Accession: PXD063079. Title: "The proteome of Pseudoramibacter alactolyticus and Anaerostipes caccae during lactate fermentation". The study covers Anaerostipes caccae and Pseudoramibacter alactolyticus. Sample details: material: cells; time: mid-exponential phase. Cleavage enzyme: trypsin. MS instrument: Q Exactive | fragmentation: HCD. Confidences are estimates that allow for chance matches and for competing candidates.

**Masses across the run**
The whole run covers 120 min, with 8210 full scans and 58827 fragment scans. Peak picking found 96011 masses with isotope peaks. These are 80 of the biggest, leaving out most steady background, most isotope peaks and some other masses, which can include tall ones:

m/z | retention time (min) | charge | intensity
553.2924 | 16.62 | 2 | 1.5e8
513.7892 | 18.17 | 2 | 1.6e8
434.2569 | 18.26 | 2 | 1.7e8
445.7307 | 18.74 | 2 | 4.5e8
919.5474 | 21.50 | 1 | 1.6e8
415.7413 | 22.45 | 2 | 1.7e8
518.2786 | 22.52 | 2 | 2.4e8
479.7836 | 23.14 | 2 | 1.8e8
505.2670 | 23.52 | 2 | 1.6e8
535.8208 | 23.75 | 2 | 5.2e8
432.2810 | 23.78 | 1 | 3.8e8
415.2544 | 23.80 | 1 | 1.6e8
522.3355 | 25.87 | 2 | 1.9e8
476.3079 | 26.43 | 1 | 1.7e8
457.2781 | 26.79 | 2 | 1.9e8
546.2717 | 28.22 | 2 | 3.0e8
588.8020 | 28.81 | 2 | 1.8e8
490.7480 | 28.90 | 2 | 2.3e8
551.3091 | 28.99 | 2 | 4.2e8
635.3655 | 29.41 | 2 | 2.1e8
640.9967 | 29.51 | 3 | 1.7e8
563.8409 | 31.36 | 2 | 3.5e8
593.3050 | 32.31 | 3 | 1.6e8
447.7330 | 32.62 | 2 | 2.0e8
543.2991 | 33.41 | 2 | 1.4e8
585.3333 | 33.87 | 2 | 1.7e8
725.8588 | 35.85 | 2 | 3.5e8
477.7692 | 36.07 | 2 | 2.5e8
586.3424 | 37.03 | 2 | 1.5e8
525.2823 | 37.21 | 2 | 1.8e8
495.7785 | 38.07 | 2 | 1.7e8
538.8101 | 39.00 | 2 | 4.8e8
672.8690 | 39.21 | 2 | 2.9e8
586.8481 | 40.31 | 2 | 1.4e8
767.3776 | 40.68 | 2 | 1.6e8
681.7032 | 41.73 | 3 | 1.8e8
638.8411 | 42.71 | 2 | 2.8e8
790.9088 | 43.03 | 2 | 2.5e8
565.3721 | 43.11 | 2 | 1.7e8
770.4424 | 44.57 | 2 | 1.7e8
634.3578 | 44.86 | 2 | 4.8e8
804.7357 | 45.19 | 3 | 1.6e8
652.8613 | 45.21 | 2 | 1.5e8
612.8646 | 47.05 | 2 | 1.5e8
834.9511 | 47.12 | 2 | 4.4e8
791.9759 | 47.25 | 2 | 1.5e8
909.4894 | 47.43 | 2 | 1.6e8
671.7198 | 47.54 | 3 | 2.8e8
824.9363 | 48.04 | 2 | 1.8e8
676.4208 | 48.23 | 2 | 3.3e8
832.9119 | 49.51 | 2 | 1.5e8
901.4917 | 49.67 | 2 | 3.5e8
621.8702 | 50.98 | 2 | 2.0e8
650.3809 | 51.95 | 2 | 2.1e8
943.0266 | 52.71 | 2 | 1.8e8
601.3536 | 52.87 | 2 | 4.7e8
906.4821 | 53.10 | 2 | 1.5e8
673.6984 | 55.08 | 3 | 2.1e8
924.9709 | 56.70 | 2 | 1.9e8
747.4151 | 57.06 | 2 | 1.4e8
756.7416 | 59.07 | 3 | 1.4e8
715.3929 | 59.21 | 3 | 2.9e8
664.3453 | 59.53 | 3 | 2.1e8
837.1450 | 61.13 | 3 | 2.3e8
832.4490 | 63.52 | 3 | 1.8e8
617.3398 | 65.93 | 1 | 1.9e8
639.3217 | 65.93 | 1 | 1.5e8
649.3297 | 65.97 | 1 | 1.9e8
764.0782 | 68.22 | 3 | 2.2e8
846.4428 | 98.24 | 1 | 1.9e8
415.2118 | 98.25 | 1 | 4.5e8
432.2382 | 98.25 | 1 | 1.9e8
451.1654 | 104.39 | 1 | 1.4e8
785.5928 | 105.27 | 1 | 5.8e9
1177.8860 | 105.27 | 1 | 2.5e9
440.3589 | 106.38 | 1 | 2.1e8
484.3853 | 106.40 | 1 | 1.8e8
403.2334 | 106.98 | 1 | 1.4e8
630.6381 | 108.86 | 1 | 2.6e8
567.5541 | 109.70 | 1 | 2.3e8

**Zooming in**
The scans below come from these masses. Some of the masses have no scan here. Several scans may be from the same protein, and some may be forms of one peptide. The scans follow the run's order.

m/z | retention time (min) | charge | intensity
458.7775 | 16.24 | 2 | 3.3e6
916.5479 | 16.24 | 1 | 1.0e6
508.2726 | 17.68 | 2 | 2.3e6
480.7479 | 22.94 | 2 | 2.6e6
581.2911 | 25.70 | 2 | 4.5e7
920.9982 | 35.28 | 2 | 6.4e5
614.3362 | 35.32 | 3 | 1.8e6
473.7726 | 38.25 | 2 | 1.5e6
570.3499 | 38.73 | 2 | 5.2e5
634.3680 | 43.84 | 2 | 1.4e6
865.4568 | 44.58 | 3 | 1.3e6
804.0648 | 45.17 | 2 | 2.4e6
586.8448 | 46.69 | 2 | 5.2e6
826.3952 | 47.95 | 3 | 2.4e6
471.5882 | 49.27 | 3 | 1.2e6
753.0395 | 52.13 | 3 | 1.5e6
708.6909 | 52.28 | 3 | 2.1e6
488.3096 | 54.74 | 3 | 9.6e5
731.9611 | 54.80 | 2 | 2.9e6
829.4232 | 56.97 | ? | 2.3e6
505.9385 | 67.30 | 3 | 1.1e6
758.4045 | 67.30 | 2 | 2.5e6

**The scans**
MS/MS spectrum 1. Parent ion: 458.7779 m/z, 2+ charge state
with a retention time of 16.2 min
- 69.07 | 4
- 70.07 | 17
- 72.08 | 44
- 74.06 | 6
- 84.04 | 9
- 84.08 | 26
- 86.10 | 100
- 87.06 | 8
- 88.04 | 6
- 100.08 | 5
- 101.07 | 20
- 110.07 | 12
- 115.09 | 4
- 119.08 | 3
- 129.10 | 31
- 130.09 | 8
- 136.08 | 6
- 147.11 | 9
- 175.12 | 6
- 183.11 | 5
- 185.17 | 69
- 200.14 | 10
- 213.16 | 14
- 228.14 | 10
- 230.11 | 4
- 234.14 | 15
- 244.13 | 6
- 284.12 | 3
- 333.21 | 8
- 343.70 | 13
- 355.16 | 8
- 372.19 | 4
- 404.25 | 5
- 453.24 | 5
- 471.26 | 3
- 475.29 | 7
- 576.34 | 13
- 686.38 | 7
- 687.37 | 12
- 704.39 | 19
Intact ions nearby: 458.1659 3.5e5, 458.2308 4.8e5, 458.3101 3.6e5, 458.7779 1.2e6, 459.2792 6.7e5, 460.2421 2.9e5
Fragment annotation: 147.11 is y1 | 234.14 is y2 | 333.21 is y3 | 404.25 is y4 | 475.29 is y5 | 576.34 is y6 | 704.39 is y7 | 213.16 is b2 | 129.10 is y1-H2O | 130.09 is y1-NH3 | 686.38 is y7-H2O | 687.37 is y7-NH3 | 343.70 is y7-H2O^2 | 185.17 is a2 | 200.14 is internal VQ-CO | 228.14 is internal VQ | 230.11 is internal QT | 244.13 is internal TAA | 372.19 is internal QTAA | 72.08 is V immonium | 74.06 is T immonium | 84.04 is Q-NH3 immonium | 84.08 is K-NH3 immonium | 86.10 is L/I immonium | 101.07 is Q immonium
Suggested sequence: LVQTAAVSK
Assignment confidence: 99%
Protein: Dihydroorotase (pyrC, B0MGI9, Anaerostipes caccae)

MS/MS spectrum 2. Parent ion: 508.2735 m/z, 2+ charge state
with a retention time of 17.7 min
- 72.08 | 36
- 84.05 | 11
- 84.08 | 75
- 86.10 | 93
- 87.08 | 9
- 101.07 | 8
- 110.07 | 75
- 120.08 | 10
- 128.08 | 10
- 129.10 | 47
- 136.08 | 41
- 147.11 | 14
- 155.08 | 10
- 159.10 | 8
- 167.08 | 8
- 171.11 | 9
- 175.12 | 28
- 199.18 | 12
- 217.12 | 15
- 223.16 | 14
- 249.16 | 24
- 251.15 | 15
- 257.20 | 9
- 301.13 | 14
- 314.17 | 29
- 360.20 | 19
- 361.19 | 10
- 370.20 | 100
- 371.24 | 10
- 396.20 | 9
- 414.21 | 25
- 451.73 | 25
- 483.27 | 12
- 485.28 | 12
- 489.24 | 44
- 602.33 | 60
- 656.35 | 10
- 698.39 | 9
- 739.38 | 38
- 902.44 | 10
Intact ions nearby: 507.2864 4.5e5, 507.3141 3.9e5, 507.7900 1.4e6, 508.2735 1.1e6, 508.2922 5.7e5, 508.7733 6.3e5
Fragment annotation: 175.12 is y1 | 360.20 is y3 | 489.24 is y4 | 602.33 is y5 | 739.38 is y6 | 370.20 is y6^2 | 902.44 is y7 | 451.73 is y7^2 | 414.21 is b3 | 361.19 is y6-H2O^2 | 396.20 is b3-H2O | 249.16 is a2 | 223.16 is internal HL-CO | 251.15 is internal HL | 301.13 is internal YH | 84.05 is E-H2O immonium | 86.10 is L/I immonium | 101.07 is Q immonium | 110.07 is H immonium | 136.08 is Y immonium
Suggested sequence: LYHLEQGR
Assignment confidence: 99%
Protein: Dihydroorotase (pyrC, B0MGI9, Anaerostipes caccae)

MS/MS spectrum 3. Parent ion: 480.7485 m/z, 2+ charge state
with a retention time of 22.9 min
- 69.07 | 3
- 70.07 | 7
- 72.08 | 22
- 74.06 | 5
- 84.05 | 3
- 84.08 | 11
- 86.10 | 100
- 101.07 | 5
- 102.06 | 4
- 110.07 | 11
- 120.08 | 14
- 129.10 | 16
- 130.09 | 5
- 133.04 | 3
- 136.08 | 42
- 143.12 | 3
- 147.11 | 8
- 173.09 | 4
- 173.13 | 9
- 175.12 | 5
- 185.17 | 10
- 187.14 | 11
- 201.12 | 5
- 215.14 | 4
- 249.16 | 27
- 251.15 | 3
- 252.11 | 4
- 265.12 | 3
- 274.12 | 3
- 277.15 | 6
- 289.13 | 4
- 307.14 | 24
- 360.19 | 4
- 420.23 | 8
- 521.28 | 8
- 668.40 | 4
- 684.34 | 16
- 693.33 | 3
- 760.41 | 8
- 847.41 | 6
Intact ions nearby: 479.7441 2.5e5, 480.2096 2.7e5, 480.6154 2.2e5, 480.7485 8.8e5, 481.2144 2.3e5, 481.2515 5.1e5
Fragment annotation: 147.11 is y1 | 307.14 is y2 | 420.23 is y3 | 521.28 is y4 | 684.34 is y5 | 847.41 is y6 | 277.15 is b2 | 129.10 is y1-H2O | 130.09 is y1-NH3 | 289.13 is y2-H2O | 249.16 is a2 | 187.14 is internal TI-CO | 215.14 is internal TI | 265.12 is internal YT | 274.12 is internal IC[Carbamidomethyl] | 74.06 is T immonium | 84.08 is K-NH3 immonium | 86.10 is L/I immonium | 133.04 is C(cam) immonium | 136.08 is Y immonium
Suggested sequence: IYYTIC[Carbamidomethyl]K
Assignment confidence: 99%
Protein: Dihydroorotase (pyrC, B0MGI9, Anaerostipes caccae)

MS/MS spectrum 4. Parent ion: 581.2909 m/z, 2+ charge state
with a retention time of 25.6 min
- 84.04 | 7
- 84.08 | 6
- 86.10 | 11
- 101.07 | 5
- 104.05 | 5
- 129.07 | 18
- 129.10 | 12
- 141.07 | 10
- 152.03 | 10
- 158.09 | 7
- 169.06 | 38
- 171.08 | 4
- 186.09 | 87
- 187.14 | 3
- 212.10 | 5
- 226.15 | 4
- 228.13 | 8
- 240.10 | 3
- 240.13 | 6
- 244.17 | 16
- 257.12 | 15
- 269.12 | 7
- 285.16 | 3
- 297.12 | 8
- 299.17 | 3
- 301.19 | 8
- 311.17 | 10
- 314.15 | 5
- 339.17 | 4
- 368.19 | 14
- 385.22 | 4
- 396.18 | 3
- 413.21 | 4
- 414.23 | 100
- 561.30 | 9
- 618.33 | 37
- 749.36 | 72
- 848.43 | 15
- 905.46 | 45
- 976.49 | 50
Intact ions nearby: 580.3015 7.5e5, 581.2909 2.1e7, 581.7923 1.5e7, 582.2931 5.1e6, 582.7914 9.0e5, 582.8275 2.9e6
Fragment annotation: no ion series assigned
Suggested sequence: not identified

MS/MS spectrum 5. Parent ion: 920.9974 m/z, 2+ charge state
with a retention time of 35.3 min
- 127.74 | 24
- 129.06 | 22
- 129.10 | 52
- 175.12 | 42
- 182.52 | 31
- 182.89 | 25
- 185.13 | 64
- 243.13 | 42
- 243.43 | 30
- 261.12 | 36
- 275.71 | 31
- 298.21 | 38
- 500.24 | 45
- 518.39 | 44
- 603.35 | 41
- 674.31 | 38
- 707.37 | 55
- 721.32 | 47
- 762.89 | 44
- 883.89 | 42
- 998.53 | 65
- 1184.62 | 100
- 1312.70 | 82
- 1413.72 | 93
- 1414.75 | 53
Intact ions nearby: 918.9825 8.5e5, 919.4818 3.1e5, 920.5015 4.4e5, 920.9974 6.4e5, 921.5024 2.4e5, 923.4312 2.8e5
Fragment annotation: 998.53 is y9 | 1184.62 is y11 | 1312.70 is y13 | 1413.72 is y14 | 707.37 is y14^2 | 185.13 is b2 | 298.21 is b3 | 129.10 is y1-H2O | 762.89 is y15-H2O^2 | 129.06 is internal GA | 243.13 is internal LE
Suggested sequence: LALETGASVDIQHISSAK at M+1
Assignment confidence: 90%
Protein: Dihydroorotase (pyrC, B0MGI9, Anaerostipes caccae)

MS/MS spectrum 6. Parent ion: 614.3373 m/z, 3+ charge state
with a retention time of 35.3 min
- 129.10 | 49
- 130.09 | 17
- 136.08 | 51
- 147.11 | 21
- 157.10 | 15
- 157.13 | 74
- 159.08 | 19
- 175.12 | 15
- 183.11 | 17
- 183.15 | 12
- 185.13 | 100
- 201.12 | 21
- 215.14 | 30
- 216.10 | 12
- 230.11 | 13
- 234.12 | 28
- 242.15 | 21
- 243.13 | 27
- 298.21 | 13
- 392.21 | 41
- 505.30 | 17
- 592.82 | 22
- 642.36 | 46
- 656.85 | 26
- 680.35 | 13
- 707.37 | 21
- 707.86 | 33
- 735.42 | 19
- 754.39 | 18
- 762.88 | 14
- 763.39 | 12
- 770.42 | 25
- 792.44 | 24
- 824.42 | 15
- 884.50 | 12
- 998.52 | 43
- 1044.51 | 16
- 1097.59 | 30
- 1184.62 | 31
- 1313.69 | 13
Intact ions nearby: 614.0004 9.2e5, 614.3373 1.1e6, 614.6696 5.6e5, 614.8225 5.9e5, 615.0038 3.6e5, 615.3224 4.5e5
Fragment annotation: 147.11 is y1 | 392.21 is y4 | 505.30 is y5 | 642.36 is y6 | 770.42 is y7 | 998.52 is y9 | 1097.59 is y10 | 1184.62 is y11 | 592.82 is y11^2 | 656.85 is y13^2 | 707.37 is y14^2 | 185.13 is b2 | 298.21 is b3 | 129.10 is y1-H2O | 130.09 is y1-NH3 | 201.12 is y2-NH3 | 762.88 is y15-H2O^2 | 157.13 is a2 | 159.08 is internal TG | 215.14 is internal LE-CO | 216.10 is internal GAS | 230.11 is internal TGA | 242.15 is internal IQ | 243.13 is internal LE
Suggested sequence: LALETGASVDIQHISSAK at M+1
Assignment confidence: 99%
Protein: Dihydroorotase (pyrC, B0MGI9, Anaerostipes caccae)

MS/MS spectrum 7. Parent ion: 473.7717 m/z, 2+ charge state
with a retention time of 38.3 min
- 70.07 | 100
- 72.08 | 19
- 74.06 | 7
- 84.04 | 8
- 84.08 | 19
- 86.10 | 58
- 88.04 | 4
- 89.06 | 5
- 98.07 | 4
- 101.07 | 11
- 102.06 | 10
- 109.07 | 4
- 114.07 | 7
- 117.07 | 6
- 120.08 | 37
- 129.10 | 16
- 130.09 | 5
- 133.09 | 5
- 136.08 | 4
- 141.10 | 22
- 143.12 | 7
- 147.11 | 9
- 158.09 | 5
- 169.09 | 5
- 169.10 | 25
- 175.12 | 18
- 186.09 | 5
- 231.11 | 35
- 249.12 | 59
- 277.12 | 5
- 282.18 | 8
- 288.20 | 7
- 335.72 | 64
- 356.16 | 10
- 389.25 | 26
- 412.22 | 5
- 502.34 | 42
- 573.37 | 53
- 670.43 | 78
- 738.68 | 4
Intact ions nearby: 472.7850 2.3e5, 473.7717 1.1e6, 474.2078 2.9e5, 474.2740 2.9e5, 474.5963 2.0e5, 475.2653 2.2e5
Fragment annotation: 175.12 is y1 | 288.20 is y2 | 389.25 is y3 | 502.34 is y4 | 573.37 is y5 | 670.43 is y6 | 335.72 is y6^2 | 277.12 is b2 | 158.09 is y1-NH3 | 356.16 is b3-H2O | 102.06 is a1 | 249.12 is a2 | 141.10 is internal PA-CO | 169.10 is internal PA | 282.18 is internal PAL | 70.07 is P immonium | 74.06 is T immonium | 84.04 is E-H2O immonium | 86.10 is L/I immonium | 120.08 is F immonium
Suggested sequence: EFPALTLR
Assignment confidence: 99%
Protein: Thymidylate synthase (thyA, B0M929, Anaerostipes caccae)

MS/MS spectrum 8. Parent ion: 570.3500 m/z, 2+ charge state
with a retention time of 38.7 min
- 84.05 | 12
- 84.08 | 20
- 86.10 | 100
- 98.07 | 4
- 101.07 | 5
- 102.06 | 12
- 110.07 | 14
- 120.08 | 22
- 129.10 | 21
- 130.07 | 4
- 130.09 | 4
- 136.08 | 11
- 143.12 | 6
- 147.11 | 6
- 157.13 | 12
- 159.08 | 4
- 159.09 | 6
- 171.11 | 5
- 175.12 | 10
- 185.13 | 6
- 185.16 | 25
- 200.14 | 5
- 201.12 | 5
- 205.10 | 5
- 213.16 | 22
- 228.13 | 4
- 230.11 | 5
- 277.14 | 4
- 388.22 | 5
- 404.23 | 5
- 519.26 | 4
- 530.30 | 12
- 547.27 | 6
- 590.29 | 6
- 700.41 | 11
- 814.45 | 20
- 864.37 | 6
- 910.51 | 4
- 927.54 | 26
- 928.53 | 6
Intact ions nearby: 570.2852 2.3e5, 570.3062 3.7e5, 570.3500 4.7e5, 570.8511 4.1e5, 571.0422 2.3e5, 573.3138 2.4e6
Fragment annotation: 175.12 is y1 | 530.30 is y4 | 700.41 is y6 | 814.45 is y7 | 927.54 is y8 | 213.16 is b2 | 910.51 is y8-NH3 | 185.16 is a2 | 143.12 is internal GI-CO | 171.11 is internal GI | 200.14 is internal LN-CO | 228.13 is internal LN | 84.05 is Q-NH3 immonium | 86.10 is L/I immonium | 101.07 is Q immonium
Suggested sequence: LVLNGILNQR
Assignment confidence: 90%
Protein: Thymidylate synthase (thyA, B0M929, Anaerostipes caccae)

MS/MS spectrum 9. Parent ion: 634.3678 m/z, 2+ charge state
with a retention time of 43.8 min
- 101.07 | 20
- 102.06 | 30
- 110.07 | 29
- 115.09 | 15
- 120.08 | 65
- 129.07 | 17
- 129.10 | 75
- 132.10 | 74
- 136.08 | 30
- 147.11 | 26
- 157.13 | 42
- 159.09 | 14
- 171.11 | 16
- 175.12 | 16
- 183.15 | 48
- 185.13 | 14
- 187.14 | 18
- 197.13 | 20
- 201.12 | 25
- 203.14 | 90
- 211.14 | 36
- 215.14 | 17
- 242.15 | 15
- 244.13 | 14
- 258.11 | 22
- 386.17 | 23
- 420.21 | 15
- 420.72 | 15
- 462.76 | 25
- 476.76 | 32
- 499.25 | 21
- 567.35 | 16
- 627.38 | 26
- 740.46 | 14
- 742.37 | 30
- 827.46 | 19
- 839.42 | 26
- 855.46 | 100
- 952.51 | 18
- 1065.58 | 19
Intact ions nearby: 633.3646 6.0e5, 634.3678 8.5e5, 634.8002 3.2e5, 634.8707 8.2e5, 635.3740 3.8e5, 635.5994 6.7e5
Fragment annotation: 132.10 is y1 | 203.14 is y2 | 129.07 is b2 | 258.11 is b3 | 386.17 is b4 | 499.25 is b5 | 742.37 is b7 | 855.46 is b8 | 952.51 is b9 | 476.76 is b9^2 | 1065.58 is b10 | 185.13 is y2-H2O | 101.07 is a2 | 827.46 is a8 | 102.06 is E immonium
Suggested sequence: AGEQIKDIPIAI
Assignment confidence: 99%
Protein: Thymidylate synthase (thyA, B0M929, Anaerostipes caccae)

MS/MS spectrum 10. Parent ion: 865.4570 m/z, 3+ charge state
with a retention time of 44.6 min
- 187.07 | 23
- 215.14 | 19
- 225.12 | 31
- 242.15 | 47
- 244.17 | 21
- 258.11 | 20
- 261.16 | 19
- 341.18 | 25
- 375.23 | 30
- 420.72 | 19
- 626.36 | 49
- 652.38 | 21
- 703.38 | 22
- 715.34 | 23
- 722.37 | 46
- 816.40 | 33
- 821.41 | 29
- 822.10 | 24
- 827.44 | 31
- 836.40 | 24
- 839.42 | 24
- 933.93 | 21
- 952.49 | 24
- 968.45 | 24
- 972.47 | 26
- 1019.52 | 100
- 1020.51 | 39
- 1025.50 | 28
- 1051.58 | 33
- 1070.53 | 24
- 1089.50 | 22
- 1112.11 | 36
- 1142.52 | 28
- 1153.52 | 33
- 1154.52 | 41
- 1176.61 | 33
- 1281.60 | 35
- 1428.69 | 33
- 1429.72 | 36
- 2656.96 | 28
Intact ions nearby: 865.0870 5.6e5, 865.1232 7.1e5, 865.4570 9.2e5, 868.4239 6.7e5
Fragment annotation: 375.23 is y3 | 1153.52 is y9 | 1281.60 is y10 | 1428.69 is y11 | 242.15 is b2 | 839.42 is b8 | 952.49 is b9 | 1051.58 is b10 | 225.12 is b2-NH3 | 821.41 is b8-H2O | 1154.52 is y9 iso1
Suggested sequence: IQEGKPADLVLFKEDEEYIVEK at M+2
Assignment confidence: 90%
Protein: Dihydroorotase (pyrC, B0MGI9, Anaerostipes caccae)

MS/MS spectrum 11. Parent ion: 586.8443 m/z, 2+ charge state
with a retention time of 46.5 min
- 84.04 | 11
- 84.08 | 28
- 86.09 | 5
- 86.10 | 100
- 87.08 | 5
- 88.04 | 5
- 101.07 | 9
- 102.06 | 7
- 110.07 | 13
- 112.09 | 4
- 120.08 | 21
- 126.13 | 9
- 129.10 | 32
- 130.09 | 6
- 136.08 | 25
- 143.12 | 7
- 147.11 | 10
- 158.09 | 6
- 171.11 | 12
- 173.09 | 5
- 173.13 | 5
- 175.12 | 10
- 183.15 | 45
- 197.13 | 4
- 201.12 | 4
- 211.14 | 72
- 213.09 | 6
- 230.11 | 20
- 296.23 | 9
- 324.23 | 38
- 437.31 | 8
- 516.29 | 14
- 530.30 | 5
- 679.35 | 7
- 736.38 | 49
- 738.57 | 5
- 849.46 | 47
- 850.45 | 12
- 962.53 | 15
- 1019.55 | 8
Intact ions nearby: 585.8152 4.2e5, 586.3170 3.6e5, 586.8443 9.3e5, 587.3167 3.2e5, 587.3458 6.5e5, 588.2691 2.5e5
Fragment annotation: 175.12 is y1 | 849.46 is y7 | 530.30 is y9^2 | 211.14 is b2 | 324.23 is b3 | 158.09 is y1-NH3 | 183.15 is a2 | 296.23 is a3 | 84.08 is K-NH3 immonium | 86.10 is L/I immonium | 112.09 is R-NH3 immonium | 136.08 is Y immonium
Suggested sequence: LPLKNTPYAR
Assignment confidence: 35%
Protein: Selenium-dependent molybdenum hydroxylase 1 (ANACAC_03779, B0MJG7, Anaerostipes caccae), if the peptide is right

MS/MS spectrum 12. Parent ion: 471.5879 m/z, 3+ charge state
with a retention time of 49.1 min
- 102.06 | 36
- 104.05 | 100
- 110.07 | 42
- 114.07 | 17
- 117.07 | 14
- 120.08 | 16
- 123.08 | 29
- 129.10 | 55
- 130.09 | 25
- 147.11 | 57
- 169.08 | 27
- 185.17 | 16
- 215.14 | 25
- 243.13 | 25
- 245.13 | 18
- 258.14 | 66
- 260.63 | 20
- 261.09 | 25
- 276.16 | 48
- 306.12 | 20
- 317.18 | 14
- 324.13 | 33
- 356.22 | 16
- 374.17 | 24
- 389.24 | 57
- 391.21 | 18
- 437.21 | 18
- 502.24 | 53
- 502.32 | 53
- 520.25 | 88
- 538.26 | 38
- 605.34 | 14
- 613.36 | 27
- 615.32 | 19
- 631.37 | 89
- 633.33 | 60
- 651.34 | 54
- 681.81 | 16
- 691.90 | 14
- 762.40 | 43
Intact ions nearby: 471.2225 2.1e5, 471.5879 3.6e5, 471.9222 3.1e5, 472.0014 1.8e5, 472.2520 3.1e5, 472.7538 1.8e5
Fragment annotation: 147.11 is y1 | 276.16 is y2 | 389.24 is y3 | 502.32 is y4 | 631.37 is y5 | 762.40 is y6 | 324.13 is b3 | 437.21 is b4 | 538.26 is b5 | 651.34 is b6 | 129.10 is y1-H2O | 130.09 is y1-NH3 | 258.14 is y2-H2O | 613.36 is y5-H2O | 605.34 is y10-NH3^2 | 306.12 is b3-H2O | 520.25 is b5-H2O | 260.63 is b5-H2O^2 | 633.33 is b6-H2O | 317.18 is b6-H2O^2 | 102.06 is a1 | 215.14 is internal LT | 243.13 is internal EL | 245.13 is internal LM | 261.09 is internal ME | 356.22 is internal ELL | 374.17 is internal LME | 104.05 is M immonium | 110.07 is H immonium
Suggested sequence: EGHLTLMELLEK
Assignment confidence: 99%
Protein: Dihydroorotase (pyrC, B0MGI9, Anaerostipes caccae)

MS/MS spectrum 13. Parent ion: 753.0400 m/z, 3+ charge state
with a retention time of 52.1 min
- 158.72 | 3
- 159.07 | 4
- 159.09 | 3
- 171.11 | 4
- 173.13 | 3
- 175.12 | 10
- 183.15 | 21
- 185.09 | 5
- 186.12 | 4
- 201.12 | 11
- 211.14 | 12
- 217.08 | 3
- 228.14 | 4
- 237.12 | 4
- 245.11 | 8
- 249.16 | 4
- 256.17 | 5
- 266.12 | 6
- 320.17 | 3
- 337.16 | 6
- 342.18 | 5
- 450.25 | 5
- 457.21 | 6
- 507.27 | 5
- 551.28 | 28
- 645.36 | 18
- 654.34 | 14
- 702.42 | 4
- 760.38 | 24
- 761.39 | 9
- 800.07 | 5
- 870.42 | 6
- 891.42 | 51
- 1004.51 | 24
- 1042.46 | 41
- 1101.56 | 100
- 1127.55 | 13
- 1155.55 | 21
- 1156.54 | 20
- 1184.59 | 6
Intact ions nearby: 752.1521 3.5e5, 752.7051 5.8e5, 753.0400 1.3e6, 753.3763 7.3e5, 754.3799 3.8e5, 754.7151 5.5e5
Fragment annotation: 175.12 is y1 | 645.36 is y5 | 760.38 is y6 | 891.42 is y7 | 1004.51 is y8 | 1101.56 is y9 | 551.28 is y9^2 | 266.12 is b3 | 337.16 is b4 | 450.25 is b5 | 507.27 is b6 | 654.34 is b7 | 870.42 is b9 | 1042.46 is b11 | 1155.55 is b12 | 1127.55 is a12 | 171.11 is internal LG | 183.15 is internal LP-CO | 211.14 is internal LP | 217.08 is internal TD | 342.18 is internal PLM | 457.21 is internal PLMD
Suggested sequence: AHGALGFTDDGLPLMDEEIVR at M+1
Assignment confidence: 99%
Protein: Dihydroorotase (pyrC, B0MGI9, Anaerostipes caccae)

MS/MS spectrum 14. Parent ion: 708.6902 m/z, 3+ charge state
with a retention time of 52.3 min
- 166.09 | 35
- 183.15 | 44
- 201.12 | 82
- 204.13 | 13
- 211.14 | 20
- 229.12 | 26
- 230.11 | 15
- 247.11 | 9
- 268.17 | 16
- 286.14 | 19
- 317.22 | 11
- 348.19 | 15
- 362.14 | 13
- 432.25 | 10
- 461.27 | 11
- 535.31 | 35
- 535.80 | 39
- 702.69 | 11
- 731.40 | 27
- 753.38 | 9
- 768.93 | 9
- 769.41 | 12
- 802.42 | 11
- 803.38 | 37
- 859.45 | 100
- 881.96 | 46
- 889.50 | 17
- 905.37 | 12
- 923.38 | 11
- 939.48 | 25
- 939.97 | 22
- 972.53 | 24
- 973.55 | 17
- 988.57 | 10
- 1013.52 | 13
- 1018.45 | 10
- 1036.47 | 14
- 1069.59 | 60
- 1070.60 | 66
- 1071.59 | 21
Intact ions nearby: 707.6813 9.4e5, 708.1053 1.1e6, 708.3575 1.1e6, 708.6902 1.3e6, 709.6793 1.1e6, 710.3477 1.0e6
Fragment annotation: 204.13 is y2 | 348.19 is y4 | 461.27 is y5 | 889.50 is y9 | 988.57 is y10 | 768.93 is y15^2 | 881.96 is y17^2 | 939.48 is y18^2 | 247.11 is b2 | 362.14 is b3 | 166.09 is y4-NH3^2 | 702.69 is precursor-H2O^3
Suggested sequence: VM[Oxidation]DPETGFDKVTDLVLSGGK
Assignment confidence: 90%
Protein: Dihydroorotase (pyrC, B0MGI9, Anaerostipes caccae)

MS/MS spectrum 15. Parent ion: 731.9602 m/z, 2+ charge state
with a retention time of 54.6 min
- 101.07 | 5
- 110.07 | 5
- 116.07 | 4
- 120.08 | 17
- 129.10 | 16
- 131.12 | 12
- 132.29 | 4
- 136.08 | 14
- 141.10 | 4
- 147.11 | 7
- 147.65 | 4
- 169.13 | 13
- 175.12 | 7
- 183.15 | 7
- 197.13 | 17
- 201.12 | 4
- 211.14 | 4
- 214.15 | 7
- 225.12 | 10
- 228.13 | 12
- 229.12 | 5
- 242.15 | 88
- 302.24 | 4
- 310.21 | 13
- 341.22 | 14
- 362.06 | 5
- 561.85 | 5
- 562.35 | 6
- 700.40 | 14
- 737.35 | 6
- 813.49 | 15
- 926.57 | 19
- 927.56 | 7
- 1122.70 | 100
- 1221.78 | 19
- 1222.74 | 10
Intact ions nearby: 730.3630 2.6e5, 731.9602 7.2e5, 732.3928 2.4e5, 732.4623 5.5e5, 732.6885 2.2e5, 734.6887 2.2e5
Fragment annotation: 175.12 is y1 | 700.40 is y6 | 813.49 is y7 | 926.57 is y8 | 1122.70 is y10 | 561.85 is y10^2 | 1221.78 is y11 | 242.15 is b2 | 341.22 is b3 | 225.12 is b2-NH3 | 214.15 is a2 | 169.13 is internal VP-CO | 197.13 is internal VP | 228.13 is internal QV | 310.21 is internal PVL | 101.07 is Q immonium | 562.35 is y10^2 iso1
Suggested sequence: IQVPVLIQVNLAR
Assignment confidence: 99%
Protein: Pyridoxal phosphate homeostasis protein (ANACAC_00306, B0M9T3, Anaerostipes caccae)

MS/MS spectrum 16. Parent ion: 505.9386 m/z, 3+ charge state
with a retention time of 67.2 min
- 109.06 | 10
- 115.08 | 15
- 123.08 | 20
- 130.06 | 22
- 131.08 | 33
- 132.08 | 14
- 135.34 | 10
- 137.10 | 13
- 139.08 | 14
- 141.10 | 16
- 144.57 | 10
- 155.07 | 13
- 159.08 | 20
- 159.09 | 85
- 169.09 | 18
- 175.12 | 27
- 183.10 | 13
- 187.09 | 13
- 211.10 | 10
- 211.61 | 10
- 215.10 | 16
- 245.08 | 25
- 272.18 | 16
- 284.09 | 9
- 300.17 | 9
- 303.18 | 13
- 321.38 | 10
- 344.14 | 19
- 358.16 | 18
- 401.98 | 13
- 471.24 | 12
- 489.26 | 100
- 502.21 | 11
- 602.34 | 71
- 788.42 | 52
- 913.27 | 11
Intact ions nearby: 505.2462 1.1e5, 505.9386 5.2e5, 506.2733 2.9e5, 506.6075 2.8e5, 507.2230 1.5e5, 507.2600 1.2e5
Fragment annotation: 175.12 is y1 | 303.18 is y2 | 489.26 is y3 | 602.34 is y4 | 788.42 is y5 | 159.08 is b2 | 502.21 is b5 | 471.24 is y3-H2O | 131.08 is a2 | 215.10 is internal VD | 245.08 is internal DE | 272.18 is internal LW-CO | 300.17 is internal LW | 159.09 is W immonium
Suggested sequence: SAVDELLWIWQR
Assignment confidence: 99%
Protein: Thymidylate synthase (thyA, B0M929, Anaerostipes caccae)

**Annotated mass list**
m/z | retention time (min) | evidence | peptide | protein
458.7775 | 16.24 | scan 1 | LVQTAAVSK | pyrC
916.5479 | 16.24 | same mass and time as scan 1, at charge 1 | LVQTAAVSK | pyrC
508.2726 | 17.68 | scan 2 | LYHLEQGR | pyrC
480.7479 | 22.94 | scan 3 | IYYTIC[Carbamidomethyl]K | pyrC
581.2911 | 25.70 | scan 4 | unlabelled | -
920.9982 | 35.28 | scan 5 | LALETGASVDIQHISSAK at M+1 | pyrC
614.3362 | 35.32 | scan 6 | LALETGASVDIQHISSAK at M+1 | pyrC
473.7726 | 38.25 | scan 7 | EFPALTLR | thyA
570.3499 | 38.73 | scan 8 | LVLNGILNQR | thyA
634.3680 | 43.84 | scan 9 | AGEQIKDIPIAI | thyA
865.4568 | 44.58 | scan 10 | IQEGKPADLVLFKEDEEYIVEK at M+2 | pyrC
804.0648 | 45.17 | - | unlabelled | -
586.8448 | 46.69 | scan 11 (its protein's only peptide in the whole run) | LPLKNTPYAR (only a guess) | Selenium-dependent molybdenum hydroxylase 1 (B0MJG7), if the peptide is right (rests on one peptide)
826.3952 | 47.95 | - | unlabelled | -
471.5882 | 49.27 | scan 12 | EGHLTLMELLEK | pyrC
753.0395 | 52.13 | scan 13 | AHGALGFTDDGLPLMDEEIVR at M+1 | pyrC
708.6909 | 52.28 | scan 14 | VM[Oxidation]DPETGFDKVTDLVLSGGK | pyrC
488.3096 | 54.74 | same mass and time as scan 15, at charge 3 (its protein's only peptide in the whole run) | IQVPVLIQVNLAR | Pyridoxal phosphate homeostasis protein (B0M9T3) (rests on one peptide)
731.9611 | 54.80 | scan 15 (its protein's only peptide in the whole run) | IQVPVLIQVNLAR | Pyridoxal phosphate homeostasis protein (B0M9T3) (rests on one peptide)
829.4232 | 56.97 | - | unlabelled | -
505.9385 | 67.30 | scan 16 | SAVDELLWIWQR | thyA
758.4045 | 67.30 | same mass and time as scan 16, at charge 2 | SAVDELLWIWQR | thyA

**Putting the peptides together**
- Scans 1, 2, 3, 5, 6, 10, 12, 13 and 14: 8 peptides of Dihydroorotase (pyrC, B0MGI9, Anaerostipes caccae). These scans cover residues 9-28, 118-126, 141-161, 218-235, 340-351, 359-388 and 407-413 of its 422 residues.
- Scans 7, 8, 9 and 16: 4 peptides of Thymidylate synthase (thyA, B0M929, Anaerostipes caccae). These scans cover residues 54-61, 67-78, 174-183 and 271-282 of its 282 residues.